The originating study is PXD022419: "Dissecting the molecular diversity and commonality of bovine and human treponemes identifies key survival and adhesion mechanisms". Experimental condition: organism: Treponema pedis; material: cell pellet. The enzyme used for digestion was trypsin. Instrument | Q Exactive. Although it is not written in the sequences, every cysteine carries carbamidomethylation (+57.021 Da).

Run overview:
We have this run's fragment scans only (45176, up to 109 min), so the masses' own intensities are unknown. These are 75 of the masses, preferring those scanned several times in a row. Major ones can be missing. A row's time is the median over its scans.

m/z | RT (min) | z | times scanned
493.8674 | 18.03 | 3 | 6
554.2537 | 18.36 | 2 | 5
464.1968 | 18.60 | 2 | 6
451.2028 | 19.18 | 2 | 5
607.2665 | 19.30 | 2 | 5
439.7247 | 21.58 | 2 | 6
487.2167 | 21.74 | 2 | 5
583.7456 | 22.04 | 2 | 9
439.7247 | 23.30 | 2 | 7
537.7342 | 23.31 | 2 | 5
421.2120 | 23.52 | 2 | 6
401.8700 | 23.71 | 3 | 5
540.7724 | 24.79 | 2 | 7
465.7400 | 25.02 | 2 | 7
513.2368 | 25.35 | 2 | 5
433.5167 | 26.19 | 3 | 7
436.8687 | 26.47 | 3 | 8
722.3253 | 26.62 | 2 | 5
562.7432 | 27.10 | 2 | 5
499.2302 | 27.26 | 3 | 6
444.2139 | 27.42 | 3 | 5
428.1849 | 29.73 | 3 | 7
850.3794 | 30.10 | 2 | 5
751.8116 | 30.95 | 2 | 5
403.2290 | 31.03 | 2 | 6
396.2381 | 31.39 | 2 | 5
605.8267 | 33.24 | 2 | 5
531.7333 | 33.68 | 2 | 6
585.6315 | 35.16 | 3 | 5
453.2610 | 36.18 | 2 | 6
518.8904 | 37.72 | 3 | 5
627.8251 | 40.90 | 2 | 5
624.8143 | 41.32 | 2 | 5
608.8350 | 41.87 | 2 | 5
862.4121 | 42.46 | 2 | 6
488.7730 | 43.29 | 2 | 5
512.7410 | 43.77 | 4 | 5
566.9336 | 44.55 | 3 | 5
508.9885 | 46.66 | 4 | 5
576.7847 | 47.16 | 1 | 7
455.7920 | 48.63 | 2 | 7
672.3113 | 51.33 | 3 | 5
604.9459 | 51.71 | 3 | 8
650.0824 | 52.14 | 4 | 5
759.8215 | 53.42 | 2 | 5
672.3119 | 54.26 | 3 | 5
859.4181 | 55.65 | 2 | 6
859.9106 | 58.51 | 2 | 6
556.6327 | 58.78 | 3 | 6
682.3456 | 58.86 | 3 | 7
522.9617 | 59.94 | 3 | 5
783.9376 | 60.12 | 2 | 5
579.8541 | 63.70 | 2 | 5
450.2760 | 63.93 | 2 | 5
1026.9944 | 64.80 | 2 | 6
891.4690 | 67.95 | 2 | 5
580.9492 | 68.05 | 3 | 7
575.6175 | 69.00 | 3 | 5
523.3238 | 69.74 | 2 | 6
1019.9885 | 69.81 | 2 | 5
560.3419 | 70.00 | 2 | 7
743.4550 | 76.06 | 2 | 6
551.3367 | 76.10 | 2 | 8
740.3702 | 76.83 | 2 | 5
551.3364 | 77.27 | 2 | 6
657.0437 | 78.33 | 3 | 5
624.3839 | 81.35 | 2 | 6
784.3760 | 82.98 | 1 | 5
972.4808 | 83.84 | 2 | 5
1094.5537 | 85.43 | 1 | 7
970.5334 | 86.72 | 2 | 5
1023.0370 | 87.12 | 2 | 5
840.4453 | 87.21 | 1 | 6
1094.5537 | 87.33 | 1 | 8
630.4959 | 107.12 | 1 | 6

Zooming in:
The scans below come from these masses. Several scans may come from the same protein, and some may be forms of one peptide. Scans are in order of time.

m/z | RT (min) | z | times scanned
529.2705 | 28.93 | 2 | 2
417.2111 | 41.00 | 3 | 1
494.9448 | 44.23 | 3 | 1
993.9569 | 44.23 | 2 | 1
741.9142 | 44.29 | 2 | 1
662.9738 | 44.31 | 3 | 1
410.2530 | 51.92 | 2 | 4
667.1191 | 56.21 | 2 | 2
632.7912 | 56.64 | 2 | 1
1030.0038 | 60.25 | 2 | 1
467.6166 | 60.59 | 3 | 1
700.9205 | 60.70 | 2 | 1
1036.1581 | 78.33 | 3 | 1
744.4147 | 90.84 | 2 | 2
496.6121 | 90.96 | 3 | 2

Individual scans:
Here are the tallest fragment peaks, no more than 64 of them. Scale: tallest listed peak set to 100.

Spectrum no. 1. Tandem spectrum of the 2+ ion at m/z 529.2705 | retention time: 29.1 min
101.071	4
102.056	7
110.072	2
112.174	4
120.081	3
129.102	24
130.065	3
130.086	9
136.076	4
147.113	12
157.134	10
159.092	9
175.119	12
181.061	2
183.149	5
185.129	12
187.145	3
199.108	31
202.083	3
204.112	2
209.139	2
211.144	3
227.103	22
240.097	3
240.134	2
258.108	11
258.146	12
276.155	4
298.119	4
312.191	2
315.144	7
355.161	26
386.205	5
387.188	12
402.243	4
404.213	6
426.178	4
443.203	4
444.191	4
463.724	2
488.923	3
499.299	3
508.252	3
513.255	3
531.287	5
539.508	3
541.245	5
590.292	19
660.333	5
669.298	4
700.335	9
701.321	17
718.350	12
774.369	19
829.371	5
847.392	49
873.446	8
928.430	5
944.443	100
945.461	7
Ions assigned: 147.113 [y1] | 276.155 [y2] | 404.213 [y3] | 590.292 [y4] | 718.350 [y5] | 847.392 [y6] | 944.443 [y7] | 211.144 [b2] | 129.102 [y1-H2O] | 130.086 [y1-NH3] | 258.146 [y2-H2O] | 386.205 [y3-H2O] | 387.188 [y3-NH3] | 700.335 [y5-H2O] | 701.321 [y5-NH3] | 463.724 [y7-H2O^2+] | 183.149 [a2] | 312.191 [a3] | 199.108 [int. PE-CO] | 227.103 [int. PE] | 240.097 [int. EQ-H2O] | 258.108 [int. EQ] | 315.144 [int. QW] | 355.161 [int. PEQ] | 443.203 [int. QWQ] | 669.298 [int. PEQWQ] | 101.071 [Imm-Q] | 102.056 [Imm-E] | 159.092 [Imm-W]
Top candidate: IPEQWQEK, probability 99%
Protein: IS5 family transposase (FUT82_11500, A0AAE6IUQ3, Treponema phagedenis)

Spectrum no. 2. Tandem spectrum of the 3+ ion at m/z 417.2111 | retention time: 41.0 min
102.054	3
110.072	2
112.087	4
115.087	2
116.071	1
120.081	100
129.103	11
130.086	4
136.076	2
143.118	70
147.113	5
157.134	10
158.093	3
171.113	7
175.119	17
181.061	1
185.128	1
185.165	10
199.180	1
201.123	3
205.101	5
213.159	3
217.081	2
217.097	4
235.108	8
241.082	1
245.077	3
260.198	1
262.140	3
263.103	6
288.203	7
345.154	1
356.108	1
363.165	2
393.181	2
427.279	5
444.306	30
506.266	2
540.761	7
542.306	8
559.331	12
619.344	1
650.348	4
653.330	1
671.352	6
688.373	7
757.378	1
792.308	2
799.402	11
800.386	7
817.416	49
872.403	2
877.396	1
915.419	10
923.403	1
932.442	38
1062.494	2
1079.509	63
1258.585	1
Ions assigned: 175.119 [y1] | 288.203 [y2] | 444.306 [y3] | 559.331 [y4] | 688.373 [y5] | 817.416 [y6] | 932.442 [y7] | 1079.509 [y8] | 171.113 [b2] | 158.093 [y1-NH3] | 427.279 [y3-NH3] | 542.306 [y4-NH3] | 671.352 [y5-NH3] | 799.402 [y6-H2O] | 800.386 [y6-NH3] | 915.419 [y7-NH3] | 1062.494 [y8-NH3] | 143.118 [a2] | 217.081 [int. DE-CO] | 235.108 [int. FD-CO] | 245.077 [int. DE] | 263.103 [int. FD] | 102.054 [Imm-E] | 112.087 [Imm-R-NH3] | 120.081 [Imm-F]
Top candidate: GLFDEEDRLR, probability 99%
Protein: IS5 family transposase (FUT82_11500, A0AAE6IUQ3, Treponema phagedenis)

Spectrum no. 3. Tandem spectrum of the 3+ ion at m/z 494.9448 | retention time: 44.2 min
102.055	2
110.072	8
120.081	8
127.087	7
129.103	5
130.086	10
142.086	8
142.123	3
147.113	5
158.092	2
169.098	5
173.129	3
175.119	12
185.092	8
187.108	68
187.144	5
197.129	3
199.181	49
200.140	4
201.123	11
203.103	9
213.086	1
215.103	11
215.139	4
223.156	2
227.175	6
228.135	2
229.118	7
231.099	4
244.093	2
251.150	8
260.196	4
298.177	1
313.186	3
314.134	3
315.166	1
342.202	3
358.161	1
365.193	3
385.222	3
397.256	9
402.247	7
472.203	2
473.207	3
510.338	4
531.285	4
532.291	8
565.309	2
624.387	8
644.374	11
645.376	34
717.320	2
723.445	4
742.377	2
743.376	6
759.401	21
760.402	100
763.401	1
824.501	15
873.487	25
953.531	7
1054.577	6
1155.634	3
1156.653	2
Ions assigned: 147.113 [y1] | 260.196 [y2] | 397.256 [y3] | 510.338 [y4] | 624.387 [y5] | 723.445 [y6] | 824.501 [y7] | 953.531 [y8] | 1054.577 [y9] | 1155.634 [y10] | 215.103 [b2] | 129.103 [y1-H2O] | 130.086 [y1-NH3] | 187.108 [a2] | 315.166 [int. TVN] | 365.193 [int. NLH] | 102.055 [Imm-E] | 110.072 [Imm-H]
Top candidate: DVITTETVNLHLK, probability 99%
Protein: PTS system transporter subunit IIA (TPE_0440, S6A2S9, Treponema pedis)

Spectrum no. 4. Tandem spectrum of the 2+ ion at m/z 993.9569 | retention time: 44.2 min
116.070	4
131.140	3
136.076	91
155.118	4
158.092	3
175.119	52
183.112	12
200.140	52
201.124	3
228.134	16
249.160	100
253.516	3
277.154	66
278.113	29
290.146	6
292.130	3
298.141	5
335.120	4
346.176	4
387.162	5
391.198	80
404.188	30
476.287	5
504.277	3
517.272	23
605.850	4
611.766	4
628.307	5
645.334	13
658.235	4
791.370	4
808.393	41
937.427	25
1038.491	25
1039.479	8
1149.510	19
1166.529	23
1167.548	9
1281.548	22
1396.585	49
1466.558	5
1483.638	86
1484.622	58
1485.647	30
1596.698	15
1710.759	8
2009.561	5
Ions assigned: 175.119 [y1] | 290.146 [y2] | 404.188 [y3] | 517.272 [y4] | 645.334 [y5] | 808.393 [y6] | 937.427 [y7] | 1038.491 [y8] | 1166.529 [y9] | 1281.548 [y10] | 1396.585 [y11] | 1483.638 [y12] | 1596.698 [y13] | 1710.759 [y14] | 277.154 [b2] | 391.198 [b3] | 504.277 [b4] | 158.092 [y1-NH3] | 387.162 [y3-NH3] | 628.307 [y5-NH3] | 791.370 [y6-NH3] | 1149.510 [y9-NH3] | 249.160 [a2] | 476.287 [a4] | 183.112 [int. IS-H2O] | 200.140 [int. NI-CO] | 201.124 [int. IS] | 228.134 [int. NI] | 278.113 [int. YN] | 292.130 [int. YQ] | 136.076 [Imm-Y]
Top candidate: LYNISDDQTEYQINDR, probability 99%
Protein: IS5 family transposase (FUT82_11500, A0AAE6IUQ3, Treponema phagedenis)

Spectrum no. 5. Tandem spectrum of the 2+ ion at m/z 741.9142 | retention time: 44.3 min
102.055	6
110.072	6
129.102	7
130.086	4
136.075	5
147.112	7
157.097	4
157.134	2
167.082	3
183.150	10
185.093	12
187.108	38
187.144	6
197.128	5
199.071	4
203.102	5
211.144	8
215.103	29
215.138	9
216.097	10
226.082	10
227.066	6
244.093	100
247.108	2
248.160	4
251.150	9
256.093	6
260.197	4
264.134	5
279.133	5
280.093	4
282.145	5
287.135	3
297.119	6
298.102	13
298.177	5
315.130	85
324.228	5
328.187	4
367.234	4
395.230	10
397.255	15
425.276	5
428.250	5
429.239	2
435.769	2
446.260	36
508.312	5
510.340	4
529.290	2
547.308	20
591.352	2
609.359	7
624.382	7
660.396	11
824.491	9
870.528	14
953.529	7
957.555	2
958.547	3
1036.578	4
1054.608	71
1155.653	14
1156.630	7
Same neutral mass as scan 3, at another charge and at about the same time. Shared peaks include that scan's y1, y2, y3, y4, y5, y7, y8 and y10.
Ions assigned: 147.112 [y1] | 260.197 [y2] | 397.255 [y3] | 510.340 [y4] | 624.382 [y5] | 824.491 [y7] | 953.529 [y8] | 1155.653 [y10] | 215.103 [b2] | 328.187 [b3] | 429.239 [b4] | 129.102 [y1-H2O] | 130.086 [y1-NH3] | 1036.578 [y9-H2O] | 187.108 [a2] | 428.250 [int. TVNL] | 102.055 [Imm-E] | 110.072 [Imm-H]
Top candidate: DVITTETVNLHLK, probability 99%
Protein: PTS system transporter subunit IIA (TPE_0440, S6A2S9, Treponema pedis)
Looks chimeric with: NEALPSPIITPTTK/2 at m/z 741.42, with 244.093 [b2] | 248.160 [y2] | 315.130 [b3] | 446.260 [y4] | 547.308 [y5] | 660.396 [y6] | 870.528 [y8] | 1054.608 [y10]

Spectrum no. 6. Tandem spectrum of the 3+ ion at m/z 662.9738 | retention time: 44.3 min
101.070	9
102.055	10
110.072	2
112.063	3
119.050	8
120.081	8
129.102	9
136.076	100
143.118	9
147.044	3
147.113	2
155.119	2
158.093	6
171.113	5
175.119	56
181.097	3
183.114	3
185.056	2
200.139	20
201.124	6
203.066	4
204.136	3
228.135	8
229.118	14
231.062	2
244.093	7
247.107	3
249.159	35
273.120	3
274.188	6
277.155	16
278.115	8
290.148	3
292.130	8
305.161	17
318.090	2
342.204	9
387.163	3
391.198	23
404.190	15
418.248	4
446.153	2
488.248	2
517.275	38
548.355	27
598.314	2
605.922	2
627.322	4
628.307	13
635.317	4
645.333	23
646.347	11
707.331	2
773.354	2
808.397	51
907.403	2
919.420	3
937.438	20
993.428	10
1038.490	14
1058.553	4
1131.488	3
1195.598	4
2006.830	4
The same neutral mass as scan 4, at another charge and at about the same time. Recurring here: that scan's y1, y2, y3, y4, y5, y6, y7 and y8.
Ions assigned: 175.119 [y1] | 290.148 [y2] | 404.190 [y3] | 517.275 [y4] | 645.333 [y5] | 808.397 [y6] | 937.438 [y7] | 1038.490 [y8] | 277.155 [b2] | 391.198 [b3] | 158.093 [y1-NH3] | 273.120 [y2-NH3] | 387.163 [y3-NH3] | 627.322 [y5-H2O] | 628.307 [y5-NH3] | 249.159 [a2] | 183.114 [int. IS-H2O] | 185.056 [int. SD-H2O] | 200.139 [int. NI-CO] | 201.124 [int. IS] | 203.066 [int. SD] | 228.135 [int. NI] | 231.062 [int. DD] | 244.093 [int. DQ] | 278.115 [int. YN] | 292.130 [int. YQ] | 446.153 [int. SDDQ] | 101.070 [Imm-Q] | 102.055 [Imm-E] | 136.076 [Imm-Y]
Top candidate: LYNISDDQTEYQINDR, probability 99%
Protein: IS5 family transposase (FUT82_11500, A0AAE6IUQ3, Treponema phagedenis)

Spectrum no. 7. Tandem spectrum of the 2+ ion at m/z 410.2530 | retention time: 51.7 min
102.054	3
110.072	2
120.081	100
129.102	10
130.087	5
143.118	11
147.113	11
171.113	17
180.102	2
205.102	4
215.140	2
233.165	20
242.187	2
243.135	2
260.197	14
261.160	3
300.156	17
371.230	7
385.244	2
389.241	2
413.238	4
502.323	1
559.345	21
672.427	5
Ions assigned: 147.113 [y1] | 260.197 [y2] | 389.241 [y3] | 502.323 [y4] | 559.345 [y5] | 672.427 [y6] | 261.160 [b2] | 129.102 [y1-H2O] | 130.087 [y1-NH3] | 242.187 [y2-H2O] | 371.230 [y3-H2O] | 233.165 [a2] | 143.118 [int. LG-CO] | 171.113 [int. LG] | 215.140 [int. LE-CO] | 243.135 [int. LE] | 300.156 [int. GLE] | 413.238 [int. LGLE] | 102.054 [Imm-E] | 120.081 [Imm-F]
Top candidate: FLGLELK, probability 99%
Protein: IS5 family transposase (FUT82_11500, A0AAE6IUQ3, Treponema phagedenis)

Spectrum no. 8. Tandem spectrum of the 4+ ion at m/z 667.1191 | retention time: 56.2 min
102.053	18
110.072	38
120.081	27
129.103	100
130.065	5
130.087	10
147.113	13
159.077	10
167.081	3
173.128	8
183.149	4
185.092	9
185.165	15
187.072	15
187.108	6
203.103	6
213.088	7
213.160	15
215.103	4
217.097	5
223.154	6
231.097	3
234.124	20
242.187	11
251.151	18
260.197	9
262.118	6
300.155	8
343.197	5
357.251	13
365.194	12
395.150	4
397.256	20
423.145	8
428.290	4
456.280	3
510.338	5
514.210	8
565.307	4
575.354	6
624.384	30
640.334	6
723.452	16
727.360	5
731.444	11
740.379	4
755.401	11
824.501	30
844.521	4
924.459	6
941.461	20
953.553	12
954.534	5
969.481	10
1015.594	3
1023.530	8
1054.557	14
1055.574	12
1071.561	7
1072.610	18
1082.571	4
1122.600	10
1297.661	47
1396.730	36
Ions assigned: 147.113 [y1] | 260.197 [y2] | 397.256 [y3] | 510.338 [y4] | 624.384 [y5] | 723.452 [y6] | 824.501 [y7] | 953.553 [y8] | 187.072 [b2] | 300.155 [b3] | 640.334 [b6] | 727.360 [b7] | 941.461 [b9] | 1054.557 [b10] | 1297.661 [b12] | 1396.730 [b13] | 129.103 [y1-H2O] | 130.087 [y1-NH3] | 242.187 [y2-H2O] | 159.077 [a2] | 185.092 [int. PD-CO] | 185.165 [int. VI-CO] | 187.108 [int. SV] | 203.103 [int. TT] | 213.088 [int. PD] | 213.160 [int. VI] | 215.103 [int. VD] | 223.154 [int. LH-CO] | 231.097 [int. TE] | 251.151 [int. LH] | 343.197 [int. KDV] | 365.194 [int. NLH] | 456.280 [int. VDLK] | 110.072 [Imm-H]
Top candidate: DALKPDSVDLKDVITTETVNLHLK isolated at M+1, probability 99%
Protein: PTS system transporter subunit IIA (TPE_0440, S6A2S9, Treponema pedis)

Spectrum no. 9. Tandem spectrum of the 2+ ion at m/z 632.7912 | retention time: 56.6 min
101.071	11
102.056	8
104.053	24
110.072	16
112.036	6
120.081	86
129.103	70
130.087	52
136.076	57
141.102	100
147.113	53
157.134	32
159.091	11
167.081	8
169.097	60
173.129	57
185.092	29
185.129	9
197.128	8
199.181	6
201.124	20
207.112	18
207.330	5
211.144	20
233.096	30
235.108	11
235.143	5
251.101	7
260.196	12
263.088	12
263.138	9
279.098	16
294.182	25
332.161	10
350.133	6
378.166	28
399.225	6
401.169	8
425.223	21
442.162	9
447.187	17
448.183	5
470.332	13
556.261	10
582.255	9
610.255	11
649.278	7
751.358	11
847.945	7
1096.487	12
Ions assigned: 147.113 [y1] | 294.182 [y2] | 425.223 [y3] | 556.261 [y4] | 1096.487 [y8] | 169.097 [b2] | 332.161 [b3] | 447.187 [b4] | 610.255 [b5] | 129.103 [y1-H2O] | 130.087 [y1-NH3] | 141.102 [a2] | 582.255 [a5] | 207.112 [int. AY-CO] | 235.108 [int. AY] | 235.143 [int. YV-CO] | 251.101 [int. YD-CO] | 263.088 [int. MM] | 263.138 [int. YV] | 279.098 [int. YD] | 350.133 [int. AYD] | 378.166 [int. DYV] | 442.162 [int. YDY] | 104.053 [Imm-M] | 120.081 [Imm-F] | 136.076 [Imm-Y]
Top candidate: PAYDYVMMFK, probability 99%
Protein: IS5 family transposase (FUT82_11500, A0AAE6IUQ3, Treponema phagedenis)

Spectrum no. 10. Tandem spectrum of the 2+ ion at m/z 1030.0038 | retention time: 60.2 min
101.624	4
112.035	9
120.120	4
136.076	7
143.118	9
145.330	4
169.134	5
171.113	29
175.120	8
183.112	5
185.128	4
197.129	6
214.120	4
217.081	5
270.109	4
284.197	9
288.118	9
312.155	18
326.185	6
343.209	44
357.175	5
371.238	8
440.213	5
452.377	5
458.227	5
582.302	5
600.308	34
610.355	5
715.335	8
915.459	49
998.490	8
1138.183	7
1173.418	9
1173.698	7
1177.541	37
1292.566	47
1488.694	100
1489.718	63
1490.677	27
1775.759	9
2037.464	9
Ions assigned: 175.120 [y1] | 343.209 [y3] | 600.308 [y5] | 715.335 [y6] | 915.459 [y8] | 1177.541 [y10] | 1292.566 [y11] | 1488.694 [y13] | 171.113 [b2] | 284.197 [b3] | 326.185 [y3-NH3] | 582.302 [y5-H2O] | 143.118 [a2] | 169.134 [int. PV-CO] | 185.128 [int. IA] | 197.129 [int. PV] | 217.081 [int. DT] | 270.109 [int. ADT-H2O] | 288.118 [int. ADT] | 312.155 [int. PVD] | 357.175 [int. LDQ]
Top candidate: IGIADTPVDFDSLDQEPAR, probability 99%
Protein: PTS system transporter subunit IIA (TPE_0440, S6A2S9, Treponema pedis)

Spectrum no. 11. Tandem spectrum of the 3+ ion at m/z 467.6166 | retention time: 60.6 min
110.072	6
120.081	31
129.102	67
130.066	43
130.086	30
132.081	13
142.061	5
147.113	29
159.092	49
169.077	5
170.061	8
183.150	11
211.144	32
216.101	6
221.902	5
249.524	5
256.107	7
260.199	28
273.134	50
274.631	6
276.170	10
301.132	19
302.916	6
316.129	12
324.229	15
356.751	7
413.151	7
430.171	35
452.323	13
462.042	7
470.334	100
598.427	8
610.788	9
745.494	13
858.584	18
Ions assigned: 147.113 [y1] | 260.199 [y2] | 470.334 [y4] | 598.427 [y5] | 745.494 [y6] | 858.584 [y7] | 129.102 [y1-H2O] | 130.086 [y1-NH3] | 452.323 [y4-H2O] | 183.150 [int. PL-CO] | 211.144 [int. PL] | 273.134 [int. NW-CO] | 276.170 [int. FK] | 301.132 [int. NW] | 316.129 [int. WE] | 324.229 [int. PLL] | 430.171 [int. NWE] | 120.081 [Imm-F] | 159.092 [Imm-W]
Top candidate: INWEIFKPLLK, probability 99%
Protein: IS5 family transposase (FUT82_11500, A0AAE6IUQ3, Treponema phagedenis)

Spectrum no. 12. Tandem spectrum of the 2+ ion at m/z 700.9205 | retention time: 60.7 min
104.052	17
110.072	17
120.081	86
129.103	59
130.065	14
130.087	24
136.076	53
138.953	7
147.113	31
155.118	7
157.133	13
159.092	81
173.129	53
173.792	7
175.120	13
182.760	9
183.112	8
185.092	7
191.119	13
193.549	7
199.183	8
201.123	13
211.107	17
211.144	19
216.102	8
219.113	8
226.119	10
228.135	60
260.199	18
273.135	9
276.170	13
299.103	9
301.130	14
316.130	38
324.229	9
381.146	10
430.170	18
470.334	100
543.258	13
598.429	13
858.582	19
Same neutral mass as scan 11, in a different charge state and at about the same time. The peaks in common include scan 11's y1, y2, y4, y5 and y7.
Ions assigned: 147.113 [y1] | 260.199 [y2] | 470.334 [y4] | 598.429 [y5] | 858.582 [y7] | 228.135 [b2] | 543.258 [b4] | 129.103 [y1-H2O] | 130.087 [y1-NH3] | 211.107 [b2-NH3] | 211.144 [int. PL] | 273.135 [int. NW-CO] | 276.170 [int. FK] | 301.130 [int. NW] | 316.130 [int. WE] | 324.229 [int. PLL] | 430.170 [int. NWE] | 120.081 [Imm-F] | 159.092 [Imm-W]
Top candidate: INWEIFKPLLK, probability 99%
Protein: IS5 family transposase (FUT82_11500, A0AAE6IUQ3, Treponema phagedenis)

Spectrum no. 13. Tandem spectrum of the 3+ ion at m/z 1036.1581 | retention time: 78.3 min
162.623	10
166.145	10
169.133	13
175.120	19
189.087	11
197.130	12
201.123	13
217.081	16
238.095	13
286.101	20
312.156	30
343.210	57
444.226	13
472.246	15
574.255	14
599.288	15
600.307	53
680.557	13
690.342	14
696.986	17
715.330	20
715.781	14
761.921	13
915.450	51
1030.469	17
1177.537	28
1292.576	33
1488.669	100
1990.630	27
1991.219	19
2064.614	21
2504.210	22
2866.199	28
Against scan 10, the neutral mass is about 1047.46 Da heavier. The peaks in common include scan 10's y1, y3, y5, y6, y8, y10, y11 and y13.
Ions assigned: 175.120 [y1] | 343.210 [y3] | 472.246 [y4] | 600.307 [y5] | 715.330 [y6] | 915.450 [y8] | 1030.469 [y9] | 1177.537 [y10] | 1292.576 [y11] | 1488.669 [y13] | 217.081 [b2] | 286.101 [b3-H2O] | 189.087 [a2] | 169.133 [int. PV-CO] | 197.130 [int. PV] | 201.123 [int. SL] | 312.156 [int. PVD] | 444.226 [int. LVAC]
Top candidate: TDSVSDLVACIGIADTPVDFDSLDQEPAR, probability 90%
Protein: PTS system transporter subunit IIA (TPE_0440, S6A2S9, Treponema pedis)

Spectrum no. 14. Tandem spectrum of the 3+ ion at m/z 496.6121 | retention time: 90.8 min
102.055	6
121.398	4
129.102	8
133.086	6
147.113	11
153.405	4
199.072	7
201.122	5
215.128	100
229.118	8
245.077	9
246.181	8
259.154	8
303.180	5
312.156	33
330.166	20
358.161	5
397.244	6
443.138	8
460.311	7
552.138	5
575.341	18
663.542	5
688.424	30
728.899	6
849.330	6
Ions assigned: 147.113 [y1] | 246.181 [y2] | 460.311 [y4] | 575.341 [y5] | 688.424 [y6] | 330.166 [b3] | 129.102 [y1-H2O] | 199.072 [b2-H2O] | 312.156 [b3-H2O] | 102.055 [a1] | 201.122 [int. SI] | 229.118 [int. ID] | 245.077 [int. DE] | 358.161 [int. IDE]
Top candidate: ESIIDELLDTLVK, probability 99%
Protein: PTS system transporter subunit IIA (TPE_0440, S6A2S9, Treponema pedis)

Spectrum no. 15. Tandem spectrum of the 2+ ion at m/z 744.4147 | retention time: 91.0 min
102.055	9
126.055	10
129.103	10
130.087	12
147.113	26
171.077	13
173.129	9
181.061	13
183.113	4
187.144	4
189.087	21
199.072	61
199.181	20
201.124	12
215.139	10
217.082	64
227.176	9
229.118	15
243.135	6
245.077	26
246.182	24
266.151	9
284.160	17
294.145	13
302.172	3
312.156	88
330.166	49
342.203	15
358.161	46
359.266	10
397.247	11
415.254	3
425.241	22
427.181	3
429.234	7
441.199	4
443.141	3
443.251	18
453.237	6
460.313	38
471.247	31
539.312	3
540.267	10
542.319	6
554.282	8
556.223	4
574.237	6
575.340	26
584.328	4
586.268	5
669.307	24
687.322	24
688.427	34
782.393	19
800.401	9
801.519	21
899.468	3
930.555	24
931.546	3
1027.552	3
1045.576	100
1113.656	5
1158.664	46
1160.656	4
Same neutral mass as scan 14, at another charge and at about the same time. Recurring here: that scan's b3, y1, y2, y4, y5 and y6.
Ions assigned: 147.113 [y1] | 246.182 [y2] | 359.266 [y3] | 460.313 [y4] | 575.340 [y5] | 688.427 [y6] | 930.555 [y8] | 1045.576 [y9] | 1158.664 [y10] | 217.082 [b2] | 330.166 [b3] | 443.251 [b4] | 687.322 [b6] | 800.401 [b7] | 129.103 [y1-H2O] | 130.087 [y1-NH3] | 199.072 [b2-H2O] | 312.156 [b3-H2O] | 425.241 [b4-H2O] | 540.267 [b5-H2O] | 669.307 [b6-H2O] | 782.393 [b7-H2O] | 102.055 [a1] | 189.087 [a2] | 302.172 [a3] | 415.254 [a4] | 173.129 [int. SI-CO] | 183.113 [int. SI-H2O] | 187.144 [int. TL-CO] | 199.181 [int. II-CO] | 201.124 [int. SI] | 215.139 [int. TL] | 227.176 [int. II] | 229.118 [int. ID] | 243.135 [int. EL] | 245.077 [int. DE] | 342.203 [int. IID] | 358.161 [int. IDE] | 429.234 [int. SIID] | 471.247 [int. IIDE]
Top candidate: ESIIDELLDTLVK, probability 99%
Protein: PTS system transporter subunit IIA (TPE_0440, S6A2S9, Treponema pedis)

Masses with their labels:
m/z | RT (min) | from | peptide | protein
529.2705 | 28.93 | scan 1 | IPEQWQEK | IS5 family transposase (A0AAE6IUQ3)
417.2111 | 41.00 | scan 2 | GLFDEEDRLR | IS5 family transposase (A0AAE6IUQ3)
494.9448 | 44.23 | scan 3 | DVITTETVNLHLK | PTS system transporter subunit IIA (S6A2S9)
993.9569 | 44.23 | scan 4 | LYNISDDQTEYQINDR | IS5 family transposase (A0AAE6IUQ3)
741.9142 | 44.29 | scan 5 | DVITTETVNLHLK | PTS system transporter subunit IIA (S6A2S9)
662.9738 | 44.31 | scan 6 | LYNISDDQTEYQINDR | IS5 family transposase (A0AAE6IUQ3)
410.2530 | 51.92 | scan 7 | FLGLELK | IS5 family transposase (A0AAE6IUQ3)
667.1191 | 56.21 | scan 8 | DALKPDSVDLKDVITTETVNLHLK isolated at M+1 | PTS system transporter subunit IIA (S6A2S9)
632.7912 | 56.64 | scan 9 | PAYDYVMMFK | IS5 family transposase (A0AAE6IUQ3)
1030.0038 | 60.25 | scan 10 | IGIADTPVDFDSLDQEPAR | PTS system transporter subunit IIA (S6A2S9)
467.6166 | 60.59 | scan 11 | INWEIFKPLLK | IS5 family transposase (A0AAE6IUQ3)
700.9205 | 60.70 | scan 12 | INWEIFKPLLK | IS5 family transposase (A0AAE6IUQ3)
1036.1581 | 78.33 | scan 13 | TDSVSDLVACIGIADTPVDFDSLDQEPAR | PTS system transporter subunit IIA (S6A2S9)
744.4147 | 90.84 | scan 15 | ESIIDELLDTLVK | PTS system transporter subunit IIA (S6A2S9)
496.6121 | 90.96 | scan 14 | ESIIDELLDTLVK | PTS system transporter subunit IIA (S6A2S9)

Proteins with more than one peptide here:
- Scans 1, 2, 4, 6, 7, 9, 11 and 12: 6 peptides of IS5 family transposase (FUT82_11500, A0AAE6IUQ3, Treponema phagedenis). These scans cover residues 5-14, 30-40, 54-63, 70-85, 91-97 and 168-175 of its 340 residues.
- Scans 3, 5, 8, 10, 13, 14 and 15: 5 peptides of PTS system transporter subunit IIA (TPE_0440, S6A2S9, Treponema pedis). These scans cover residues 5-28, 33-45 and 81-109 of its 162 residues.